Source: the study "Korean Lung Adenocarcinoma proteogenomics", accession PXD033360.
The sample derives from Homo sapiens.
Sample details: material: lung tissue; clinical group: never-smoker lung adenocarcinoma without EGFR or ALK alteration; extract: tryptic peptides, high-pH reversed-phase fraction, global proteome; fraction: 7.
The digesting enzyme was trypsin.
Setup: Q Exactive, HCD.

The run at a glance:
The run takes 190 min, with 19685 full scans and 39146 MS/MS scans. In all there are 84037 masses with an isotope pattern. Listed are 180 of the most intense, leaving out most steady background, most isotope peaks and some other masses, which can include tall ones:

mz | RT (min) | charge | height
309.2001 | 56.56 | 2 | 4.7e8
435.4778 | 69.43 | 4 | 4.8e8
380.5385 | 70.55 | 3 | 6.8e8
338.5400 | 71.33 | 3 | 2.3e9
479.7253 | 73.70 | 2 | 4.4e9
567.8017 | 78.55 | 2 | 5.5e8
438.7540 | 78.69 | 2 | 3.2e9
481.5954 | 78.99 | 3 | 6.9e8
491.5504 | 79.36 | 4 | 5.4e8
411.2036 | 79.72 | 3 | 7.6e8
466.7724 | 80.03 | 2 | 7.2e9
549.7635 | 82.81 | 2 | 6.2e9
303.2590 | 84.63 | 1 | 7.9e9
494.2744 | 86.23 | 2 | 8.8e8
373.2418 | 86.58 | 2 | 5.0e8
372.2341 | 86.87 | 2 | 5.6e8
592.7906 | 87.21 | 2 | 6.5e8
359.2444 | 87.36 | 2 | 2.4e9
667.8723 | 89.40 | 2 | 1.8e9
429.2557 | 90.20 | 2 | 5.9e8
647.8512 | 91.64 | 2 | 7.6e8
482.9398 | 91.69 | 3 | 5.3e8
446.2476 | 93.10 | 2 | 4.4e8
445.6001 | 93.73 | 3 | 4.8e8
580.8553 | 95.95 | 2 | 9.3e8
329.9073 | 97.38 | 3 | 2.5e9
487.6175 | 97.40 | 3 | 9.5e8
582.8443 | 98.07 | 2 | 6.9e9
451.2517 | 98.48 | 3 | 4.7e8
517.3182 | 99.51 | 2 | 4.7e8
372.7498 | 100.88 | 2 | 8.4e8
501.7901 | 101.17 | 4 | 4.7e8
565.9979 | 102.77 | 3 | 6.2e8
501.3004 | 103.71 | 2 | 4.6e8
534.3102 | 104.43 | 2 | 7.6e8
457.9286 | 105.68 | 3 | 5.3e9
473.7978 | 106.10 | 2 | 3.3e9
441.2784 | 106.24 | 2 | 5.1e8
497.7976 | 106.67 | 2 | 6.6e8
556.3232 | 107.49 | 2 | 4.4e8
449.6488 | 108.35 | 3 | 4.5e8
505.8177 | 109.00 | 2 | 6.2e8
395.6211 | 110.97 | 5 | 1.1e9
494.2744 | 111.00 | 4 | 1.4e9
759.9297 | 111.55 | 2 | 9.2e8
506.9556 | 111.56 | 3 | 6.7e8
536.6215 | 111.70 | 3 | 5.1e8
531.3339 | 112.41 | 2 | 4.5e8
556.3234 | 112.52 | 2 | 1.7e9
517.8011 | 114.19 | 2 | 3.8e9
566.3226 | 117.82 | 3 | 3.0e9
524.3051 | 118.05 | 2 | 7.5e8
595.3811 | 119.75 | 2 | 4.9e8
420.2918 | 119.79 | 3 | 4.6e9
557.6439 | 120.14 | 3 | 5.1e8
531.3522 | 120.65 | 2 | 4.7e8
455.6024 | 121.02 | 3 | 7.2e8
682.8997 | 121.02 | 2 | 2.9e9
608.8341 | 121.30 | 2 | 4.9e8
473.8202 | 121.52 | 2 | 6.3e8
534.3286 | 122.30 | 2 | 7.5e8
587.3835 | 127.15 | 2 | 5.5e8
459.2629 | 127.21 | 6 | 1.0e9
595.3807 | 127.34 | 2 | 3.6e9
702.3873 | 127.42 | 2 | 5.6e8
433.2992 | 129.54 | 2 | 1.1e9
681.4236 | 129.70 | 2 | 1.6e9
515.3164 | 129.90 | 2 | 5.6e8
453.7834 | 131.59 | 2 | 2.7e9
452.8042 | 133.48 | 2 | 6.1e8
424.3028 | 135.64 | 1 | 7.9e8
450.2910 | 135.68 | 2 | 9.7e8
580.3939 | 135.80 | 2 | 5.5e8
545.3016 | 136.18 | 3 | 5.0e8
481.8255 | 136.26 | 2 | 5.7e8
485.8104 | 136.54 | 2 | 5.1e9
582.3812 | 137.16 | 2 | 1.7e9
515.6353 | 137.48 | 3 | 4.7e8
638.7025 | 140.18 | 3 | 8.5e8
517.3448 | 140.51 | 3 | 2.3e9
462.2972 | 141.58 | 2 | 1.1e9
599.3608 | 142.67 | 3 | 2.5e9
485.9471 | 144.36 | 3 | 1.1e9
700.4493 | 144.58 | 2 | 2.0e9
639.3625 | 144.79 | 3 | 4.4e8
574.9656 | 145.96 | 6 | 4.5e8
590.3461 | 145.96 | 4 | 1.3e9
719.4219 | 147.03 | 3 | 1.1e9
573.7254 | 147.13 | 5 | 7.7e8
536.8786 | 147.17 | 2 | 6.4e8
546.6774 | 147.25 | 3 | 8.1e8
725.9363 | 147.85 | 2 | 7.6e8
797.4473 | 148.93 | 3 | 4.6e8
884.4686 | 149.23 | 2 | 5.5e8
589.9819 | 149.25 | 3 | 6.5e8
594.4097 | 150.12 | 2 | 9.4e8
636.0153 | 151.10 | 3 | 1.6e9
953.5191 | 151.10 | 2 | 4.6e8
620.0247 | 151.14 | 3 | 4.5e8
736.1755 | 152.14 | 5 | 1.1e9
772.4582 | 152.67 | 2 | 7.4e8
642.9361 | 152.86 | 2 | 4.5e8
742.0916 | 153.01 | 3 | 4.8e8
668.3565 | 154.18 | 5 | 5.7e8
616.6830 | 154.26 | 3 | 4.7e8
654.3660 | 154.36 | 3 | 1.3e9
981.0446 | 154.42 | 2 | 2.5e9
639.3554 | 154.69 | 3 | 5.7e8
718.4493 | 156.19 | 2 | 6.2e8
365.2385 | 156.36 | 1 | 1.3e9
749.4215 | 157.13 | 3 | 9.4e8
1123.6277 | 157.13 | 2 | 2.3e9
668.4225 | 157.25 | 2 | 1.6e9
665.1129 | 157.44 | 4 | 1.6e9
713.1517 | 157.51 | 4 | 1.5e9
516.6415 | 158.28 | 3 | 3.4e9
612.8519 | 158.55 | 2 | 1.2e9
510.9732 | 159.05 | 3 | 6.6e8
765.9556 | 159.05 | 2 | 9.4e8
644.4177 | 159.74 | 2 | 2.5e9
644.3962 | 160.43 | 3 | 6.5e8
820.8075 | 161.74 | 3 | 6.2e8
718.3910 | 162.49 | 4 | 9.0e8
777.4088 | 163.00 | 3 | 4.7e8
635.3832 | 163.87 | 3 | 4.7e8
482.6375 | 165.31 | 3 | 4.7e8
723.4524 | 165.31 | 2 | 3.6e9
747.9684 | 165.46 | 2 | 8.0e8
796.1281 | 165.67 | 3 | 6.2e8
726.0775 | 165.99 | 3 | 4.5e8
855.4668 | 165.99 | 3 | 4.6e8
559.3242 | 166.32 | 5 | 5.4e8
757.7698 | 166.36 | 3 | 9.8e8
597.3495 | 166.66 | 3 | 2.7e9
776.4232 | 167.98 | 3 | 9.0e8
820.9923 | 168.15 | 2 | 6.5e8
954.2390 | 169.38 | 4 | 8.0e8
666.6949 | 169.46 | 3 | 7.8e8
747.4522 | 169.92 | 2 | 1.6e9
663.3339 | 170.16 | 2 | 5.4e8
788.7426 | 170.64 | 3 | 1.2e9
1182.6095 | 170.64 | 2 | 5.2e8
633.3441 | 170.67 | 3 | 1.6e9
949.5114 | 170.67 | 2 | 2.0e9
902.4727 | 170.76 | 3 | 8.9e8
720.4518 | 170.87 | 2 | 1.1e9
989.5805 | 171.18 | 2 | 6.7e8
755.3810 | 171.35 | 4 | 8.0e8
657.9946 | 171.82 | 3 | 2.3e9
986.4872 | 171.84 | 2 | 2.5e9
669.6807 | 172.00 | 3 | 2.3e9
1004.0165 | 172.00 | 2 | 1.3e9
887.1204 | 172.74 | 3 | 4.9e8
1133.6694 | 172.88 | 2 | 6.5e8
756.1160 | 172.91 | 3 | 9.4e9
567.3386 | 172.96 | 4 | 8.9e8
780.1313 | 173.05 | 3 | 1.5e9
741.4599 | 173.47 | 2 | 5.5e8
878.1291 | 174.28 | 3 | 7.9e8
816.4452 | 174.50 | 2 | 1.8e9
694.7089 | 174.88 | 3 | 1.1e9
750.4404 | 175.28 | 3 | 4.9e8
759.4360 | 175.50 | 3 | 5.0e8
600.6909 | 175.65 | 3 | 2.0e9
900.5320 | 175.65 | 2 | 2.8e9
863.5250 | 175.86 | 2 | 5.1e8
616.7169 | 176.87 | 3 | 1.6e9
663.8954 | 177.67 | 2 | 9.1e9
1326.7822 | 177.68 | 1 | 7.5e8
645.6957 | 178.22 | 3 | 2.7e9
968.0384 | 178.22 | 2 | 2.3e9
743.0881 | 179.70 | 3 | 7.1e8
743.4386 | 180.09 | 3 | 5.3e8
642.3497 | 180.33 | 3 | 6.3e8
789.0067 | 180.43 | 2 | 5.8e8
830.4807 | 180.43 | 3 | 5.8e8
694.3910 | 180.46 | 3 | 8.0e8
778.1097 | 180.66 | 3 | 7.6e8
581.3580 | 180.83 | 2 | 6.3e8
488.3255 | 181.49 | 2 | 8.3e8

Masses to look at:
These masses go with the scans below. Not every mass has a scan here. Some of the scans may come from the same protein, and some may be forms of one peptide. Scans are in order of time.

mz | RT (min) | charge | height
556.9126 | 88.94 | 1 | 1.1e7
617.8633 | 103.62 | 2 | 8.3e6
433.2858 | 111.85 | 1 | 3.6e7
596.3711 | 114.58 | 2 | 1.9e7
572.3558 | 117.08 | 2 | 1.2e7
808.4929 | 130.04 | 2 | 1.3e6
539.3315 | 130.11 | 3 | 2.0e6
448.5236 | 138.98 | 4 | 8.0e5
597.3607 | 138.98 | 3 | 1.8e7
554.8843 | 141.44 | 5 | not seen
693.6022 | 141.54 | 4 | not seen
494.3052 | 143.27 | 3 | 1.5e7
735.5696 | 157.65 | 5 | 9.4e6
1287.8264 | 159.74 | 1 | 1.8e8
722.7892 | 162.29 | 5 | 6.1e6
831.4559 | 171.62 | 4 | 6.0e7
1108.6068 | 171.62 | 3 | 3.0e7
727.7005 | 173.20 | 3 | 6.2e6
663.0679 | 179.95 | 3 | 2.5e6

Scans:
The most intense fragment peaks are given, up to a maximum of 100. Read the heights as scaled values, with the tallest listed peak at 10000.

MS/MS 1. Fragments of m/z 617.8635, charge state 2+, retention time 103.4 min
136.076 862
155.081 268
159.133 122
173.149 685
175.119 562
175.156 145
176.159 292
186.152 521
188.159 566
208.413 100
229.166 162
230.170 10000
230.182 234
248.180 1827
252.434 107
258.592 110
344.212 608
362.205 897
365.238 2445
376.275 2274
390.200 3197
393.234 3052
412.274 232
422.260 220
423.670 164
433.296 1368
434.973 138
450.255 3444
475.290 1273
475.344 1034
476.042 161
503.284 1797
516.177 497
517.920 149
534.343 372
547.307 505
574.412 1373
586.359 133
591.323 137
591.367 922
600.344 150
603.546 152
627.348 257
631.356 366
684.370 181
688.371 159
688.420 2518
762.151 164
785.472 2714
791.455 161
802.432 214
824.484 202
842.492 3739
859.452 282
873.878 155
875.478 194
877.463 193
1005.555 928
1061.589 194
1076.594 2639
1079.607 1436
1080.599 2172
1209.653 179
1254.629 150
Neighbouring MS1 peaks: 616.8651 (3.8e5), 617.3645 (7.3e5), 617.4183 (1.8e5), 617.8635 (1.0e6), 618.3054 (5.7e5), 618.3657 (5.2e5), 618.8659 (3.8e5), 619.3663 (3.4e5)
Hits:
  [+229.1629]-YGPPGTGK[+229.1629] (0.99)
What each peak is: immonium Y (136.076) | internal GP (155.081) | tag ion (230.170) | a1 (365.238) | y1 (376.275) | b1 (393.234) | a2 (422.260) | y2 (433.296) | b2 (450.255) | y3 (534.343) | b3 (547.307) | y4 (591.367) | y5 (688.420) | y6 (785.472) | b6 (802.432) | y7-H2O (824.484) | y7 (842.492) | b7 (859.452)

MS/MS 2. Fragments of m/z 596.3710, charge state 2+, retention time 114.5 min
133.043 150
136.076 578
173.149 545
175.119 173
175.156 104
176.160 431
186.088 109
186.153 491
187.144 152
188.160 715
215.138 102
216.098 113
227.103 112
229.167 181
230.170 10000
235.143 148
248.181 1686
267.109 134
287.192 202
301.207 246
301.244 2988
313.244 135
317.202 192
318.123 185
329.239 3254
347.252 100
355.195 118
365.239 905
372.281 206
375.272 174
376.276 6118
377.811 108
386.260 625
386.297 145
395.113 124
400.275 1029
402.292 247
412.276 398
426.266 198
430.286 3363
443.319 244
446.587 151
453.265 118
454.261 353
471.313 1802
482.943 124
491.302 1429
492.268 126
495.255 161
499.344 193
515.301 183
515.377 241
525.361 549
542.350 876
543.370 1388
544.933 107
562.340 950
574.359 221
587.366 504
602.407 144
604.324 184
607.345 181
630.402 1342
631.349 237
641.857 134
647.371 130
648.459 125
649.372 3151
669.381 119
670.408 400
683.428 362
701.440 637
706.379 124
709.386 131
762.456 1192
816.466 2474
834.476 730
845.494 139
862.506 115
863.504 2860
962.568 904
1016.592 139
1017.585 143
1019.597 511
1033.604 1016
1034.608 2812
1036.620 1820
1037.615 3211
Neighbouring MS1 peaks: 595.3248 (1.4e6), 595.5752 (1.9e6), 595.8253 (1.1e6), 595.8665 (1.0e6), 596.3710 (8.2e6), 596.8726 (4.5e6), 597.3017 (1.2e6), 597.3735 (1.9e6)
Hits:
  [+229.1629]-VTISADK[+229.1629] (0.99)
What each peak is: internal TI-CO (187.144) | internal TI (215.138) | tag ion (230.170) | a1 (301.244) | b1 (329.239) | y1 (376.276) | a2 (402.292) | b2-H2O (412.276) | b2 (430.286) | y2 (491.302) | a3 (515.377) | b3-H2O (525.361) | b3 (543.370) | y3 (562.340) | prec-H2O^2 (587.366) | a4 (602.407) | b4 (630.402) | y4 (649.372) | b5-H2O (683.428) | b5 (701.440) | y5 (762.456) | b6 (816.466) | y6-H2O (845.494) | y6 (863.504)

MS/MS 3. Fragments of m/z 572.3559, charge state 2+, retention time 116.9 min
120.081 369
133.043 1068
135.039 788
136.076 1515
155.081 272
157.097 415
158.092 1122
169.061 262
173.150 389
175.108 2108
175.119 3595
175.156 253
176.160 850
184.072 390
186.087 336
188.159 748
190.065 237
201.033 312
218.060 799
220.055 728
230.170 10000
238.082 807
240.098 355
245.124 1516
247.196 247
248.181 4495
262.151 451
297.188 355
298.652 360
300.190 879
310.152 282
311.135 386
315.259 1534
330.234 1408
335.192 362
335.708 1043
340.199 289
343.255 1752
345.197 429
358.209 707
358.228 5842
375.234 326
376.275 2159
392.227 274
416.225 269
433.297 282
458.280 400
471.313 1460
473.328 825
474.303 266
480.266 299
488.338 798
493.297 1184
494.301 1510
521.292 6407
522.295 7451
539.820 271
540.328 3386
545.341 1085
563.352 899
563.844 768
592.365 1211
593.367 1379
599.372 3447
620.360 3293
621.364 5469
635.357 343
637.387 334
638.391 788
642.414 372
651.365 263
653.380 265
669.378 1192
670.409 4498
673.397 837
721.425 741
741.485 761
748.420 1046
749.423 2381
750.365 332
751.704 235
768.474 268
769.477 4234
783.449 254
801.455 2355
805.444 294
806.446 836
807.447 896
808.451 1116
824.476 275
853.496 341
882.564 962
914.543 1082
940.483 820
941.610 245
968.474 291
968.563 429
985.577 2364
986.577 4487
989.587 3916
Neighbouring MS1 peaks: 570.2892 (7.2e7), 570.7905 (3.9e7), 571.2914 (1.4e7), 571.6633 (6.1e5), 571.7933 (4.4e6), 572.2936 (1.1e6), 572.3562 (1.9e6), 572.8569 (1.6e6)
Hits:
  [+229.1629]-LQQAVLSR (0.99)
What each peak is: y1-NH3 (158.092) | y1 (175.119) | tag ion (230.170) | y2-NH3 (245.124) | y2 (262.151) | internal VLS (300.190) | a1 (315.259) | b1 (343.255) | y3-NH3 (358.209) | y3 (375.234) | y7-H2O^2 (392.227) | b2 (471.313) | y4 (474.303) | y5 (545.341) | prec-H2O^2 (563.352) | prec-NH3^2 (563.844) | b3 (599.372) | a4 (642.414) | b4-NH3 (653.380) | b4 (670.409) | y6 (673.397) | a5 (741.485) | b5 (769.477) | y7-H2O (783.449) | y7 (801.455) | b6 (882.564)

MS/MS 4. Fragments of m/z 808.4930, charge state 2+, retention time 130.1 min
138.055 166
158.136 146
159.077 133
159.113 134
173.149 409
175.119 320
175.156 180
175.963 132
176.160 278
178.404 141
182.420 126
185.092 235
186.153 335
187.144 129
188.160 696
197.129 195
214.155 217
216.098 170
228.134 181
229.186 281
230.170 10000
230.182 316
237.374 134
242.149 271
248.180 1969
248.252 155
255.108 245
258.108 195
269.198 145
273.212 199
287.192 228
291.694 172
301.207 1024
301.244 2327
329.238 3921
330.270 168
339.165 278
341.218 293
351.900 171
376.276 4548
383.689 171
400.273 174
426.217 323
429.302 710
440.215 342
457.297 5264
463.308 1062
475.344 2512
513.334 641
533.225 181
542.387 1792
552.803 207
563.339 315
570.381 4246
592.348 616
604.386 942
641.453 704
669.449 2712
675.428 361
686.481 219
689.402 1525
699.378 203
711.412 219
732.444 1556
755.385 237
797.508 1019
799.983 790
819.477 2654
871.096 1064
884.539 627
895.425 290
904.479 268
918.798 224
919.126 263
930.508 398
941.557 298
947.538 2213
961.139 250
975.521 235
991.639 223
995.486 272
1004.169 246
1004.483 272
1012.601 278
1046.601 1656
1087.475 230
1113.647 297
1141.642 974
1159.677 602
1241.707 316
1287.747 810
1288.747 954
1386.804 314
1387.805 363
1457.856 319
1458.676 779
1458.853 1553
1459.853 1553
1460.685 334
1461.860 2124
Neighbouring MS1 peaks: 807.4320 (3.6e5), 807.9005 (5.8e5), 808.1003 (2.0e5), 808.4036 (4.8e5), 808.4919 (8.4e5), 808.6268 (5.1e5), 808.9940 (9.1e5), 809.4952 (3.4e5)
Hits:
  [+229.1629]-VQLVQSGAEVK[+229.1629] (0.99)
What each peak is: internal QL-CO (214.155) | internal QS (216.098) | internal VQ (228.134) | tag ion (230.170) | internal QL (242.149) | internal GAE (258.108) | a1 (301.244) | b1 (329.238) | internal QLV (341.218) | y1 (376.276) | a2 (429.302) | b2 (457.297) | y2 (475.344) | a3 (542.387) | b3 (570.381) | y3 (604.386) | a4 (641.453) | b4 (669.449) | y4 (675.428) | y5 (732.444) | b5 (797.508) | prec-NH3^2 (799.983) | y6 (819.477) | b6 (884.539) | y7-NH3 (930.508) | b7 (941.557) | y7 (947.538) | b8 (1012.601) | y8 (1046.601) | a9 (1113.647) | b9 (1141.642) | y9 (1159.677) | y10 (1287.747) | y10 M+1 (1288.747)

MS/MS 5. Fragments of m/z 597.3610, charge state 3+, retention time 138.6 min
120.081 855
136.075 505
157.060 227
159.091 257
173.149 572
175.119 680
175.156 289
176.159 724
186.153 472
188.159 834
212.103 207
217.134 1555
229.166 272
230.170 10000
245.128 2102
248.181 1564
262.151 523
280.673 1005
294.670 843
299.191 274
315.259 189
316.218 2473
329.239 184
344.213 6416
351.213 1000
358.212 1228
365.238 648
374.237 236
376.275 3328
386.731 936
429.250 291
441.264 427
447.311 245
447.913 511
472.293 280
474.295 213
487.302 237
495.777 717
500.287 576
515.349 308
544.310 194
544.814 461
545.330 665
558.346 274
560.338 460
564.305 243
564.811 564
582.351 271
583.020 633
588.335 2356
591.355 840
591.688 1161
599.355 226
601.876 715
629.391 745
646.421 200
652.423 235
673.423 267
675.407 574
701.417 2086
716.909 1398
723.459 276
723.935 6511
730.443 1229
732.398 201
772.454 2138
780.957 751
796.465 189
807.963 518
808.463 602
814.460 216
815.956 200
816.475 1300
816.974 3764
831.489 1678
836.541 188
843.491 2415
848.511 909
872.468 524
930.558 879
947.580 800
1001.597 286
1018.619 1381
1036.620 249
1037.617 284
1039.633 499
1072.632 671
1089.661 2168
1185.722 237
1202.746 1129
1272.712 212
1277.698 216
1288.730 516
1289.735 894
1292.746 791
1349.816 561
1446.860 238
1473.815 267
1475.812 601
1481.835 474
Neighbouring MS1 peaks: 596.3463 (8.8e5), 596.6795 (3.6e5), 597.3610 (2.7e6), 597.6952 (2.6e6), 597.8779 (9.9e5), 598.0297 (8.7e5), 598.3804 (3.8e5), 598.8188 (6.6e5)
Hits:
  [+229.1629]-NPFLAAVTTNRK[+229.1629] (0.99)
What each peak is: immonium F (120.081) | internal PF-CO (217.134) | tag ion (230.170) | internal PF (245.128) | a1 (316.218) | b1 (344.213) | internal PFL (358.212) | y4^2 (374.237) | y1 (376.275) | internal PFLA (429.250) | b2 (441.264) | y6^2 (474.295) | internal PFLAA (500.287) | y2-NH3 (515.349) | y8^2 (545.330) | a3 (560.338) | b3 (588.335) | prec-H2O^3 (591.355) | prec-NH3^3 (591.688) | internal PFLAAV (599.355) | y9^2 (601.876) | y3-NH3 (629.391) | y3 (646.421) | a4 (673.423) | y10^2 (675.407) | b4 (701.417) | y11^2 (723.935) | y4-NH3 (730.443) | b5 (772.454) | y5-NH3 (831.489) | b6 (843.491) | y5 (848.511) | y6-NH3 (930.558) | y6 (947.580) | y7-NH3 (1001.597) | y7 (1018.619) | y8-NH3 (1072.632) | y8 (1089.661) | y9-NH3 (1185.722) | y9 (1202.746) | y10 (1349.816) | y11 (1446.860)

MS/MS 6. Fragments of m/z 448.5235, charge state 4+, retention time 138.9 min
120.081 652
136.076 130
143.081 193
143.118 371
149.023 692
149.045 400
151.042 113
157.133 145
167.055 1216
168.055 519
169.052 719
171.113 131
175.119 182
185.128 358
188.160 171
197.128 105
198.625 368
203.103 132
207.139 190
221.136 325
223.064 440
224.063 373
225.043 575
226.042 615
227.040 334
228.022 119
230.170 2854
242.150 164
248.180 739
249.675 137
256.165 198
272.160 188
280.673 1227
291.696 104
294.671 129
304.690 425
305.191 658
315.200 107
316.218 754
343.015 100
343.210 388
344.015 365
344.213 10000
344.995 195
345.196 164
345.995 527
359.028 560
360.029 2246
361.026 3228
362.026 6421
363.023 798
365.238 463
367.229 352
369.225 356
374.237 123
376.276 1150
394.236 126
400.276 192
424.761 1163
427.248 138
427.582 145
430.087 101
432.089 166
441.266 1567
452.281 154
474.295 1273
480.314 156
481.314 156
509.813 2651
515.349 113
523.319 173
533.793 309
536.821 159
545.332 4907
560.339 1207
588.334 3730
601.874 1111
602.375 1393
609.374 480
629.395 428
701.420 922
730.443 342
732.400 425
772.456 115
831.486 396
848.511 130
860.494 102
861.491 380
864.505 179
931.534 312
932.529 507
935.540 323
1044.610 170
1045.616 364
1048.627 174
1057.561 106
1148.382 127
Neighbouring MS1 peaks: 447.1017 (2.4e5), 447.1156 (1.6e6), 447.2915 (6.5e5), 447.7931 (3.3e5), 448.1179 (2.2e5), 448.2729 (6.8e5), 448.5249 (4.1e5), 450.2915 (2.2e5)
Hits:
  [+229.1629]-NPFLAAVTTNRK[+229.1629] via the M+1 peak (0.99)
What each peak is: immonium F (120.081) | internal AA (143.081) | internal AV-CO (143.118) | internal LA-CO (157.133) | internal AV (171.113) | internal LA (185.128) | internal TT (203.103) | tag ion (230.170) | internal AAV (242.150) | internal LAA (256.165) | internal AVT (272.160) | y3-NH3^2 (315.200) | a1 (316.218) | b1 (344.213) | y4^2 (374.237) | y1 (376.276) | y5^2 (424.761) | b2 (441.266) | y6^2 (474.295) | y7^2 (509.813) | y2-NH3 (515.349) | y8-NH3^2 (536.821) | y8^2 (545.332) | a3 (560.339) | b3 (588.334) | y9^2 (601.874) | y9^2 M+1 (602.375) | y3-NH3 (629.395) | b4 (701.420) | y4-NH3 (730.443) | b5 (772.456) | y5-NH3 (831.486) | y5 (848.511)

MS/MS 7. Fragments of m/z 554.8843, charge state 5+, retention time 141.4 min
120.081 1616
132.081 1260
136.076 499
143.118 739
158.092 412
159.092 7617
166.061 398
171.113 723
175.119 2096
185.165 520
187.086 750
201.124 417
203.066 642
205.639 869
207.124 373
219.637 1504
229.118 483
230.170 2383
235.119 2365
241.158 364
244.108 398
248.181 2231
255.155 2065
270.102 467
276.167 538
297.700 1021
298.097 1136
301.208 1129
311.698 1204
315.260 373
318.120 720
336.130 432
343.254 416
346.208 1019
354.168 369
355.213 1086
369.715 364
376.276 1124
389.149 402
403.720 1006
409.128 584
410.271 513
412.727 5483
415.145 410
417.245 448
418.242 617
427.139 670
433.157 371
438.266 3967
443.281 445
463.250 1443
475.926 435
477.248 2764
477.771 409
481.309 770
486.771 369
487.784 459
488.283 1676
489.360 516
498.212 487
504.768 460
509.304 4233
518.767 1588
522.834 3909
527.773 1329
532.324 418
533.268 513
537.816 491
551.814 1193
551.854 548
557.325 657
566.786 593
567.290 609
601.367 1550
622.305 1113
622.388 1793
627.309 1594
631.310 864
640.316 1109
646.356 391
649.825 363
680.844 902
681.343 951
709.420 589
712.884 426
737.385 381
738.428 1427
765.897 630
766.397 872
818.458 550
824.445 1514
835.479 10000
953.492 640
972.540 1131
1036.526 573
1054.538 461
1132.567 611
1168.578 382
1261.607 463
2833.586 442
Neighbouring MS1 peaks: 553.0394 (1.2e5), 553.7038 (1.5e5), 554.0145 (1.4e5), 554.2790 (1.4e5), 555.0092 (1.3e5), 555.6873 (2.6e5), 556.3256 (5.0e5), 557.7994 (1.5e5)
Hits:
  [+229.1629]-AHALSDETWGLVEC[+57.0215]HPHLALER (0.99)
What each peak is: internal GL-CO (143.118) | y1-NH3 (158.092) | immonium W (159.092) | internal GL (171.113) | y1 (175.119) | internal LS (201.124) | internal SD (203.066) | internal HP-CO (207.124) | b2^2 (219.637) | internal VE (229.118) | tag ion (230.170) | internal HP (235.119) | internal WG (244.108) | b3^2 (255.155) | internal C[+57.0215]H-CO (270.102) | internal C[+57.0215]H (298.097) | b1 (301.208) | b4^2 (311.698) | b5-H2O^2 (346.208) | b5^2 (355.213) | y6^2 (369.715) | internal VEC[+57.0215] (389.149) | b6-H2O^2 (403.720) | internal EC[+57.0215]H-H2O (409.128) | a2 (410.271) | b6^2 (412.727) | y3 (417.245) | y7^2 (418.242) | internal EC[+57.0215]H (427.139) | internal SDET (433.157) | b2 (438.266) | b7^2 (477.248) | y8-H2O^2 (477.771) | a3 (481.309) | y8^2 (486.771) | y4 (488.283) | b3 (509.304) | b8-H2O^2 (518.767) | b8^2 (527.773) | internal PHLAL (532.324) | y9^2 (566.786) | y9^2 M+1 (567.290) | y5 (601.367) | y10-H2O^2 (622.305) | b4 (622.388) | y10^2 (631.310) | b10-H2O^2 (640.316) | y11^2 (680.844) | y11^2 M+1 (681.343) | b5 (709.420) | y12^2 (737.385) | y6 (738.428) | y13^2 (765.897) | y13^2 M+1 (766.397) | y7-NH3 (818.458) | b6 (824.445) | y7 (835.479) | b7 (953.492) | y8 (972.540) | b8-H2O (1036.526) | b8 (1054.538) | y9 (1132.567) | b19-H2O^2 (1168.578) | y10 (1261.607)

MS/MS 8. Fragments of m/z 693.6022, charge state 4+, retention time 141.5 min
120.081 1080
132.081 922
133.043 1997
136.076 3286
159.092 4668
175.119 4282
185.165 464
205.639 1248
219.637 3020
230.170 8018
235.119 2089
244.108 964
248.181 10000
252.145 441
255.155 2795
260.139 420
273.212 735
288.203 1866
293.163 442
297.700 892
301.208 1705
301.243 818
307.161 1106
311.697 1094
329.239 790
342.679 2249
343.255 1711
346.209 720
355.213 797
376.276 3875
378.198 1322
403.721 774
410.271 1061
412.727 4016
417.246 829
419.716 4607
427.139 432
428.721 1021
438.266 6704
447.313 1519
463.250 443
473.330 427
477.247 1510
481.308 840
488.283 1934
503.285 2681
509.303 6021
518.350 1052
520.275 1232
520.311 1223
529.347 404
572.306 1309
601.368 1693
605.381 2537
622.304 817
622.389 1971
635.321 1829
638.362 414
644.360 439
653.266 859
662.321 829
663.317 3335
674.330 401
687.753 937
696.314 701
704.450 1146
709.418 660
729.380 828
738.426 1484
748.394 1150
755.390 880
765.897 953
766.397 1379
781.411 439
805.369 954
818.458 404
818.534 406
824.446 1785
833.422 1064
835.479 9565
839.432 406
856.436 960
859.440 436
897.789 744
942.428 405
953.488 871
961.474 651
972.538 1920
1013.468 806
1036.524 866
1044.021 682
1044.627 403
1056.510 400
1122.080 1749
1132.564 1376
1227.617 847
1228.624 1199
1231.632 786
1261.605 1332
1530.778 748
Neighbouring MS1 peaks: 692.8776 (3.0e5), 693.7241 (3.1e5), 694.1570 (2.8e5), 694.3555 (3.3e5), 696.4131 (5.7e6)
Hits:
  [+229.1629]-AHALSDETWGLVEC[+57.0215]HPHLALER via the M+1 peak (0.99)
What each peak is: immonium C(cam) (133.043) | immonium W (159.092) | y1 (175.119) | b2^2 (219.637) | tag ion (230.170) | internal HP (235.119) | internal WG (244.108) | b3^2 (255.155) | a1 (273.212) | b1 (301.208) | b4^2 (311.697) | b5-H2O^2 (346.209) | b5^2 (355.213) | y9^3 (378.198) | b6-H2O^2 (403.721) | a2 (410.271) | b6^2 (412.727) | y3 (417.246) | internal EC[+57.0215]H (427.139) | b2 (438.266) | b7^2 (477.247) | a3 (481.308) | y4 (488.283) | b3 (509.303) | y5 (601.368) | y10-H2O^2 (622.304) | b4 (622.389) | b5 (709.418) | y6 (738.426) | y13^2 (765.897) | y13^2 M+1 (766.397) | y7-NH3 (818.458) | b6 (824.446) | y7 (835.479) | b7 (953.488) | y8 (972.538) | b8-H2O (1036.524) | y9 (1132.564) | y10 (1261.605) | y13 (1530.778)

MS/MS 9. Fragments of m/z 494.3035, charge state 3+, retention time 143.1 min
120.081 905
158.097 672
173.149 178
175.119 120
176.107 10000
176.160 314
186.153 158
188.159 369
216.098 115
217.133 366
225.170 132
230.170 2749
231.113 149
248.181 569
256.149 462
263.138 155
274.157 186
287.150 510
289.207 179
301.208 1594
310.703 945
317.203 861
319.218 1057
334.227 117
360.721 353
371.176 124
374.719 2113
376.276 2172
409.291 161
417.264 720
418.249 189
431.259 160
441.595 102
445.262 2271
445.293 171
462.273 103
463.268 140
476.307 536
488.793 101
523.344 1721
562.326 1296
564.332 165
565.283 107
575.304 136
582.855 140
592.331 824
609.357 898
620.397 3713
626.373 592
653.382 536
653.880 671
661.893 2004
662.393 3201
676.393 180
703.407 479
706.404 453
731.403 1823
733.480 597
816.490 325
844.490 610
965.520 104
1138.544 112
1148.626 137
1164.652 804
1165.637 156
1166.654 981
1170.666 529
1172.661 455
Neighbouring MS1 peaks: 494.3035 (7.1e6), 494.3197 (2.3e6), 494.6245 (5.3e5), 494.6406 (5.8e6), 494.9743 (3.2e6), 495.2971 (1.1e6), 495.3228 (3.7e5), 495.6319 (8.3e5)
Hits:
  [+229.1629]-SQFRLPFK[+229.1629] (0.90)
What each peak is: immonium F (120.081) | tag ion (230.170) | a1 (289.207) | y3^2 (310.703) | b1 (317.203) | b4^2 (374.719) | y1 (376.276) | a2 (417.264) | b5^2 (431.259) | b2 (445.262) | y5^2 (445.293) | y2 (523.344) | a3 (564.332) | b3-NH3 (575.304) | y7^2 (582.855) | b3 (592.331) | y3 (620.397) | b4-NH3 (731.403) | y4 (733.480) | b5-NH3 (844.490)

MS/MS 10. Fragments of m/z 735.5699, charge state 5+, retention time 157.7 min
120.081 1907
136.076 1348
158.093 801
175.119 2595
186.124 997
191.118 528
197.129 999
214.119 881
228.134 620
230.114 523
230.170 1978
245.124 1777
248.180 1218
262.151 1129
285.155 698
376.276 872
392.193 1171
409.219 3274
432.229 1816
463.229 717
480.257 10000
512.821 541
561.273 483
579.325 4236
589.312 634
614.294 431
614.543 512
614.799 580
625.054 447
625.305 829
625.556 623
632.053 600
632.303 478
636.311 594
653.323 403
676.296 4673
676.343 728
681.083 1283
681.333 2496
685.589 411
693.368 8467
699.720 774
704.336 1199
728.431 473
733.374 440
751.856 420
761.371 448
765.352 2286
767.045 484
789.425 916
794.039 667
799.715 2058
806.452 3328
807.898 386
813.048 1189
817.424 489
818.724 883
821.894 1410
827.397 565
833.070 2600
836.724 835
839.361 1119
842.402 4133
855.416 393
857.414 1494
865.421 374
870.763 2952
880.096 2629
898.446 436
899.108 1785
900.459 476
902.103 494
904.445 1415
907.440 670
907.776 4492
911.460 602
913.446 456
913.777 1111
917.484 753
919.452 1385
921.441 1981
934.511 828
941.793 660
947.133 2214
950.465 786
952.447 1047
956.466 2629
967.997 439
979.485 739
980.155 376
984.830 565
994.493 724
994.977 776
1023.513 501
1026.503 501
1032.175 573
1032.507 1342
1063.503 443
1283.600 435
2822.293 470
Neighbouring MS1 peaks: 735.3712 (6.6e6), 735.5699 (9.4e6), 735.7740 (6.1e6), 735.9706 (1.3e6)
Hits:
  [+229.1629]-SDEDYLYREELAQFHRDGALTQLNVAFSR via the M+1 peak (0.99)
What each peak is: immonium F (120.081) | immonium Y (136.076) | y1-NH3 (158.093) | y1 (175.119) | internal NV-CO (186.124) | internal NV (214.119) | internal LN (228.134) | internal TQ (230.114) | tag ion (230.170) | y2-NH3 (245.124) | y2 (262.151) | internal NVA (285.155) | y3-NH3 (392.193) | y3 (409.219) | b2 (432.229) | y4-NH3 (463.229) | y4 (480.257) | b3 (561.273) | y5 (579.325) | b8^2 (636.311) | b4 (676.296) | y6-NH3 (676.343) | y6 (693.368) | b16^3 (761.371) | b10^2 (765.352) | y7-NH3 (789.425) | b17^3 (799.715) | y7 (806.452) | b18^3 (818.724) | b11^2 (821.894) | b5 (839.361) | b19^3 (842.402) | b12^2 (857.414) | b20^3 (880.096) | b21^3 (913.777) | y8-NH3 (917.484) | b13^2 (921.441) | y8 (934.511) | b6 (952.447) | b22^3 (956.466) | b14^2 (994.977) | b24^3 (1032.175) | b24^3 M+1 (1032.507) | b15^2 (1063.503)

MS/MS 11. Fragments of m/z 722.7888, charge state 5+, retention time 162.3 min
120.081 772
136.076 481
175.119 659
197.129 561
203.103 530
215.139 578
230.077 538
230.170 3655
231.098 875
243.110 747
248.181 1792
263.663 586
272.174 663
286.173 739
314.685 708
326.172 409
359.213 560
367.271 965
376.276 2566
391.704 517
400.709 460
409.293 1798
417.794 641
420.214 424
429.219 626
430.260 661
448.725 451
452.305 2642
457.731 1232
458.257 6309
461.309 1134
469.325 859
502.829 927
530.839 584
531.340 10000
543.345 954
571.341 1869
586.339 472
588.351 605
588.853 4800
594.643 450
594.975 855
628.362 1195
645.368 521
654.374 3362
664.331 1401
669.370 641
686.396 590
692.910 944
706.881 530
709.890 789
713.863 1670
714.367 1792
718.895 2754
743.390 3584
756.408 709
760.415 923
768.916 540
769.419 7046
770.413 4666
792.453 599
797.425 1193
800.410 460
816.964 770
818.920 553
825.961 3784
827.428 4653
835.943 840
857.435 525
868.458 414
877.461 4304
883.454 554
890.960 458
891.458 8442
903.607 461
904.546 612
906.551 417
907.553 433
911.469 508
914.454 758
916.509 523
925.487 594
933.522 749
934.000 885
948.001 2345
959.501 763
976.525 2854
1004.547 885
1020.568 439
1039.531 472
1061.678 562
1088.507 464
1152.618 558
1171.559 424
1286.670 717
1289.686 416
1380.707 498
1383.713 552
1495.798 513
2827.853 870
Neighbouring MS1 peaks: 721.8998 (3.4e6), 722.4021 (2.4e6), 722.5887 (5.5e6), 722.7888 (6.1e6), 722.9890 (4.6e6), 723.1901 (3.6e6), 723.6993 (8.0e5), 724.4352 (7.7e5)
Hits:
  [+229.1629]-GGNIGDGGGAADRVINQILTEM[+15.9949]DGMSTK[+229.1629]K[+229.1629] via the M+1 peak (0.70)
  [+229.1629]-GGNIGDGGGAADRVINQILTEMDGM[+15.9949]STK[+229.1629]K[+229.1629] via the M+1 peak (0.30)
What each peak is (first sequence): internal GDG (230.077) | tag ion (230.170) | internal GGGA (243.110) | y2^2 (367.271) | y1 (376.276) | y3^2 (417.794) | a3 (430.260) | y4-H2O^2 (452.305) | b3 (458.257) | y4^2 (461.309) | a4 (543.345) | b4 (571.341) | b5 (628.362) | b13^2 (664.331) | b14^2 (713.863) | b14^2 M+1 (714.367) | b6 (743.390) | b15^2 (770.413) | b7 (800.410) | b16-NH3^2 (818.920) | b16^2 (827.428) | b8 (857.435) | b17^2 (891.458) | y4-H2O (903.607) | b9 (914.454) | b18^2 (948.001) | b19^2 (1004.547) | b12 (1171.559)

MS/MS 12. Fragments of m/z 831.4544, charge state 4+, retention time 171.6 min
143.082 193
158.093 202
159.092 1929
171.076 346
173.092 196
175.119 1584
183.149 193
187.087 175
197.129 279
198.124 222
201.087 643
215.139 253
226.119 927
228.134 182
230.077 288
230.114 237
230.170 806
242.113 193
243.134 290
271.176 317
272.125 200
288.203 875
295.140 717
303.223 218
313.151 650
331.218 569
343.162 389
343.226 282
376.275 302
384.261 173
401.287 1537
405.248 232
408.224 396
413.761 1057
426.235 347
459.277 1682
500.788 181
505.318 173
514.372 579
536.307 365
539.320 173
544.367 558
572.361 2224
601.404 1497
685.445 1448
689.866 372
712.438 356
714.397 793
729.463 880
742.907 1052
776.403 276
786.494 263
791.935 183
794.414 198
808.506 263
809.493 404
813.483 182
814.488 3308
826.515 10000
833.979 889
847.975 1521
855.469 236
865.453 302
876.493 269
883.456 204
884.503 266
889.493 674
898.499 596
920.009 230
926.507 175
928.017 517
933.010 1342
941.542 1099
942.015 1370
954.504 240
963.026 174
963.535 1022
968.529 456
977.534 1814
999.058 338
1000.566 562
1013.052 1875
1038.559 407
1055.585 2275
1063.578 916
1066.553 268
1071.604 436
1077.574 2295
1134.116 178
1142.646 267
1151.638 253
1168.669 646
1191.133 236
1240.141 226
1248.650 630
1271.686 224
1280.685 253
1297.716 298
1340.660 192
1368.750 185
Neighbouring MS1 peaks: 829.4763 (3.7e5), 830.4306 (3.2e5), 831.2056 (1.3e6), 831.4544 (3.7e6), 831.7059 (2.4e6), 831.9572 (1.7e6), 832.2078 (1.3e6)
Hits:
  [+229.1629]-TQILEWAAERGPITSAAELNDPQSILLR via the M+1 peak (0.99)
What each peak is: internal AA (143.082) | y1-NH3 (158.093) | immonium W (159.092) | internal AE-CO (173.092) | y1 (175.119) | internal IT-H2O (197.129) | internal PQ-CO (198.124) | internal AE (201.087) | internal IT (215.139) | internal PQ (226.119) | internal LN (228.134) | internal ND (230.077) | internal SAA (230.114) | tag ion (230.170) | internal LE (243.134) | y2-NH3 (271.176) | internal AAE (272.125) | y2 (288.203) | internal PQS-H2O (295.140) | a1 (303.223) | internal PQS (313.151) | b1 (331.218) | internal LND (343.162) | y3-NH3 (384.261) | y3 (401.287) | y7-NH3^2 (405.248) | y7^2 (413.761) | internal PQSI (426.235) | b2 (459.277) | y4 (514.372) | internal PQSIL (539.320) | a3 (544.367) | b3 (572.361) | y5 (601.404) | b4 (685.445) | y6-NH3 (712.438) | b10^2 (714.397) | y6 (729.463) | b11^2 (742.907) | a5 (786.494) | y7-H2O (808.506) | y7-NH3 (809.493) | b5 (814.488) | y7 (826.515) | b13^2 (847.975) | b14-H2O^2 (889.493) | b14^2 (898.499) | b15-H2O^2 (933.010) | y8 (941.542) | b15^2 (942.015) | b16-H2O^2 (968.529) | b16^2 (977.534) | b6 (1000.566) | b17^2 (1013.052) | y9-NH3 (1038.559) | y9 (1055.585) | b7 (1071.604) | b18^2 (1077.574) | b19^2 (1134.116) | b8 (1142.646) | y10-NH3 (1151.638) | y10 (1168.669) | b20^2 (1191.133) | b21-NH3^2 (1240.141) | b21^2 (1248.650) | b9 (1271.686) | y11-NH3 (1280.685) | y11 (1297.716) | y12 (1368.750)

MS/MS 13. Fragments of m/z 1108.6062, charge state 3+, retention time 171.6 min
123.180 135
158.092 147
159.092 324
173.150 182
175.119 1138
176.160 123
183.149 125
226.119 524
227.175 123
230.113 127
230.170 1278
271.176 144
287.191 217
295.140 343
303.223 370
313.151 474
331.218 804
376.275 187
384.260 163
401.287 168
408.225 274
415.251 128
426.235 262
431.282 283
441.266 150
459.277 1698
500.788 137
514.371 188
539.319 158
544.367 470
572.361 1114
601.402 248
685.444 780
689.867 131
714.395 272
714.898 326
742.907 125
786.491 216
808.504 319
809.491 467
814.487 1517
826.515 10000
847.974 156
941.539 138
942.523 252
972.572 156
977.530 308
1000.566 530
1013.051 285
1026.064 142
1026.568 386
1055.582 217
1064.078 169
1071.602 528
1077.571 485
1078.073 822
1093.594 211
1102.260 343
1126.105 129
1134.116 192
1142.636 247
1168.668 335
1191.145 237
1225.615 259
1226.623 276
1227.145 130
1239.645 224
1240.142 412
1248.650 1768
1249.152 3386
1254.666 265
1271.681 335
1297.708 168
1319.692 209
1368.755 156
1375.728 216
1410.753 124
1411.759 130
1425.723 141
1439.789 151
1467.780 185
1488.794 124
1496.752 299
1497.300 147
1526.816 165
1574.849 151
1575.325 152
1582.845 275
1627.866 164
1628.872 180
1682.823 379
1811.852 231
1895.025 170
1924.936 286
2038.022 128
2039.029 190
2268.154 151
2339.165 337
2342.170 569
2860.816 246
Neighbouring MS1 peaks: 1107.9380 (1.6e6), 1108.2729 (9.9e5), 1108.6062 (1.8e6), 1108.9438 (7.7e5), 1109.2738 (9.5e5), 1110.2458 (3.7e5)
Hits:
  [+229.1629]-TQILEWAAERGPITSAAELNDPQSILLR via the M+2 peak (0.99)
What each peak is: y1-NH3 (158.092) | immonium W (159.092) | y1 (175.119) | internal PQ (226.119) | internal IL (227.175) | internal SAA (230.113) | tag ion (230.170) | y2-NH3 (271.176) | internal PQS-H2O (295.140) | a1 (303.223) | internal PQS (313.151) | b1 (331.218) | y3-NH3 (384.260) | y3 (401.287) | internal PQSI (426.235) | a2 (431.282) | b2-H2O (441.266) | b2 (459.277) | y4 (514.371) | internal PQSIL (539.319) | a3 (544.367) | b3 (572.361) | y5 (601.402) | b4 (685.444) | b10^2 (714.395) | b10^2 M+1 (714.898) | b11^2 (742.907) | a5 (786.491) | y7-H2O (808.504) | y7-NH3 (809.491) | b5 (814.487) | y7 (826.515) | b13^2 (847.974) | y8 (941.539) | a6 (972.572) | b16^2 (977.530) | b6 (1000.566) | b17^2 (1013.051) | y19^2 (1026.064) | y19^2 M+1 (1026.568) | y9 (1055.582) | b7 (1071.602) | b18^2 (1077.571) | b18^2 M+1 (1078.073) | prec-NH3^3 (1102.260) | y21^2 (1126.105) | b19^2 (1134.116) | b8 (1142.636) | y10 (1168.668) | b20^2 (1191.145) | b21-H2O^2 (1239.645) | b21-NH3^2 (1240.142) | b21^2 (1248.650) | b21^2 M+1 (1249.152) | y23^2 (1254.666) | b9 (1271.681) | y11 (1297.708) | y12 (1368.755) | y25^2 (1375.728) | b10-NH3 (1410.753) | b10-NH3 M+1 (1411.759) | y13 (1439.789) | b11-NH3 (1467.780) | y14 (1526.816) | y15 (1627.866) | y15 M+1 (1628.872) | y18 (1895.025)

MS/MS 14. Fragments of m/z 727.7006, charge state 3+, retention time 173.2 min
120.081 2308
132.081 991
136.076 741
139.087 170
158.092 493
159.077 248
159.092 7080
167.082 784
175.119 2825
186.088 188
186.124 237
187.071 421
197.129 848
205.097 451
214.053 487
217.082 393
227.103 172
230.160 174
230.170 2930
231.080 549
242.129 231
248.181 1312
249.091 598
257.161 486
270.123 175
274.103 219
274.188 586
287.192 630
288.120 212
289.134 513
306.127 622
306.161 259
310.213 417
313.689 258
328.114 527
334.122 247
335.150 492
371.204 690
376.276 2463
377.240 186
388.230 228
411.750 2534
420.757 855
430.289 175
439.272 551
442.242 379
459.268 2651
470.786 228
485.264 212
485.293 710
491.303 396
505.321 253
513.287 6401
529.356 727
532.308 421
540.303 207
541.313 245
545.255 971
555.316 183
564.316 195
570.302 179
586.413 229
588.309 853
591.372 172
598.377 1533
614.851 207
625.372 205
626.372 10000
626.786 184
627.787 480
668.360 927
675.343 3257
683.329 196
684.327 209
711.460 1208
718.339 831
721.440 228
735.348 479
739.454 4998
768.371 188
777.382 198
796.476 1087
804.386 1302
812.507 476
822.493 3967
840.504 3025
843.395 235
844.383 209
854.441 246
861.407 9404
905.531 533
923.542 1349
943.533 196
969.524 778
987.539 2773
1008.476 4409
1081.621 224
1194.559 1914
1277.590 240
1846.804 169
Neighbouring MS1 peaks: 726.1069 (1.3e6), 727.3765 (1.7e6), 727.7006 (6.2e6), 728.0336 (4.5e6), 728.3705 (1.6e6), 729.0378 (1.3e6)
Hits:
  [+229.1629]-GPELLTM[+15.9949]WFGESEANVR (0.99)
What each peak is: immonium F (120.081) | y1-NH3 (158.092) | internal GE-CO (159.077) | immonium W (159.092) | y1 (175.119) | internal AN (186.088) | internal GE (187.071) | internal FG (205.097) | internal ES (217.082) | internal PE (227.103) | tag ion (230.170) | internal TM[+15.9949]-H2O (231.080) | internal TM[+15.9949] (249.091) | y2-NH3 (257.161) | internal GES (274.103) | y2 (274.188) | b1 (287.192) | internal SEA (288.120) | internal M[+15.9949]W-CO (306.127) | internal M[+15.9949]W (334.122) | y3-NH3 (371.204) | y3 (388.230) | y4-NH3 (442.242) | y4 (459.268) | a3 (485.293) | b3 (513.287) | y5-H2O (570.302) | y5 (588.309) | a4 (598.377) | b4 (626.372) | y6 (675.343) | a5 (711.460) | b5-H2O (721.440) | b5 (739.454) | y7 (804.386) | a6 (812.507) | b6-H2O (822.493) | b6 (840.504) | y8-H2O (843.395) | y8-NH3 (844.383) | y8 (861.407) | b7-CH4SO (923.542) | b7-H2O (969.524) | b7 (987.539) | y9 (1008.476) | y10 (1194.559) | y11-CH4SO (1277.590)

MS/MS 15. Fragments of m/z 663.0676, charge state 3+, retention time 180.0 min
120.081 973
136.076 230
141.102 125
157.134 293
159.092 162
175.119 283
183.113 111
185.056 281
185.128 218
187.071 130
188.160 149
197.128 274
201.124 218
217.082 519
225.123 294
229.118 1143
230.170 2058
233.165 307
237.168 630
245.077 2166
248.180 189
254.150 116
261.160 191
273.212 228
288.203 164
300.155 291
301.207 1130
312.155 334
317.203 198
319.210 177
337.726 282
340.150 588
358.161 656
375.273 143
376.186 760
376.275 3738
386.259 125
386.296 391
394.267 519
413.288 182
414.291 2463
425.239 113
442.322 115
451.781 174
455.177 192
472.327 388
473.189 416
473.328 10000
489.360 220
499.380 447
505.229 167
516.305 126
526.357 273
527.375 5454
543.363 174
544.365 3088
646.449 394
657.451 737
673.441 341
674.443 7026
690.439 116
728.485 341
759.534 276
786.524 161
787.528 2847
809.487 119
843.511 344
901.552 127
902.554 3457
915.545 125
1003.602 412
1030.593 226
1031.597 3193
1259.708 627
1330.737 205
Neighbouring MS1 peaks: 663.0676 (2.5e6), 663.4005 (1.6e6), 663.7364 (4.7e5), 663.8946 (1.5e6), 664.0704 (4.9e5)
Hits:
  [+229.1629]-AIIFIDELDAIAPK[+229.1629] (0.99)
What each peak is: immonium F (120.081) | internal AI-CO (157.134) | internal AI (185.128) | internal DA (187.071) | internal ID-CO (201.124) | internal DE-CO (217.082) | internal ID (229.118) | tag ion (230.170) | internal IF-CO (233.165) | y2^2 (237.168) | internal DE (245.077) | internal IF (261.160) | a1 (273.212) | internal LDA (300.155) | b1 (301.207) | internal IDE-H2O (340.150) | internal IDE (358.161) | internal FID (376.186) | y1 (376.275) | a2 (386.296) | b2 (414.291) | internal DELD (473.189) | y2 (473.328) | a3 (499.380) | internal FIDE (505.229) | y3-H2O (526.357) | b3 (527.375) | y3 (544.365) | a4 (646.449) | y4 (657.451) | b4 (674.443) | y5 (728.485) | a5 (759.534) | b5 (787.528) | y6 (843.511) | b6 (902.554) | a7 (1003.602) | b7 (1031.597) | b9 (1259.708) | b10 (1330.737)

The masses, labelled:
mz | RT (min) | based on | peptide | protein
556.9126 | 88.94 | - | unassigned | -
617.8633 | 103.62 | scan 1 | [+229.1629]-YGPPGTGK[+229.1629] | VCP (or a close relative)
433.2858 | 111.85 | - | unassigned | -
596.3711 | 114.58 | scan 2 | [+229.1629]-VTISADK[+229.1629] | IGHV5-10-1 (or a close relative)
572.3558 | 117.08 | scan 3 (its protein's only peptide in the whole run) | [+229.1629]-LQQAVLSR | ABRAXAS2 (rests on one peptide)
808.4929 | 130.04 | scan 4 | [+229.1629]-VQLVQSGAEVK[+229.1629] | IGHV5-10-1 (or a close relative)
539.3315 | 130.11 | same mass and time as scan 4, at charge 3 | [+229.1629]-VQLVQSGAEVK[+229.1629] | IGHV5-10-1 (or a close relative)
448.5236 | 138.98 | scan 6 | [+229.1629]-NPFLAAVTTNRK[+229.1629] via the M+1 peak | POR
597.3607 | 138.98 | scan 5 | [+229.1629]-NPFLAAVTTNRK[+229.1629] | POR
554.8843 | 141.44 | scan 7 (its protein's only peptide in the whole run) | [+229.1629]-AHALSDETWGLVEC[+57.0215]HPHLALER | GRB7 (rests on one peptide)
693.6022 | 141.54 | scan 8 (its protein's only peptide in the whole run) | [+229.1629]-AHALSDETWGLVEC[+57.0215]HPHLALER via the M+1 peak | GRB7 (rests on one peptide)
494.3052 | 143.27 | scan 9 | [+229.1629]-SQFRLPFK[+229.1629] | POR
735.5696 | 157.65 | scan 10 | [+229.1629]-SDEDYLYREELAQFHRDGALTQLNVAFSR via the M+1 peak | POR
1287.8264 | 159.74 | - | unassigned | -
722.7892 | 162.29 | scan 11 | [+229.1629]-GGNIGDGGGAADRVINQILTEM[+15.9949]DGMSTK[+229.1629]K[+229.1629] via the M+1 peak (site uncertain) | VCP
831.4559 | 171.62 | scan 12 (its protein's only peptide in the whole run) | [+229.1629]-TQILEWAAERGPITSAAELNDPQSILLR via the M+1 peak | ENG (rests on one peptide)
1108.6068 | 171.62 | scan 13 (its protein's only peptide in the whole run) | [+229.1629]-TQILEWAAERGPITSAAELNDPQSILLR via the M+2 peak | ENG (rests on one peptide)
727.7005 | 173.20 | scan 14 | [+229.1629]-GPELLTM[+15.9949]WFGESEANVR | VCP
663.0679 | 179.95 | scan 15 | [+229.1629]-AIIFIDELDAIAPK[+229.1629] | VCP

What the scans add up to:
- Scans 1, 11, 14 and 15: 4 peptides of Transitional endoplasmic reticulum ATPase (VCP, P55072). These scans cover residues 244-251, 299-312, 544-560 and 587-615 of its 806 residues. 1 of the peptides could also come from a close relative.
- Scans 2 and 4: 2 peptides of Immunoglobulin heavy variable 5-10-1 (IGHV5-10-1, A0A0J9YXX1). These scans cover residues 21-31 and 87-93 of its 117 residues. Each could also come from a close relative.
- Scans 5, 6, 9 and 10: 3 peptides of NADPH--cytochrome P450 reductase (POR, P16435). These scans cover residues 280-291, 516-523 and 569-597 of its 677 residues.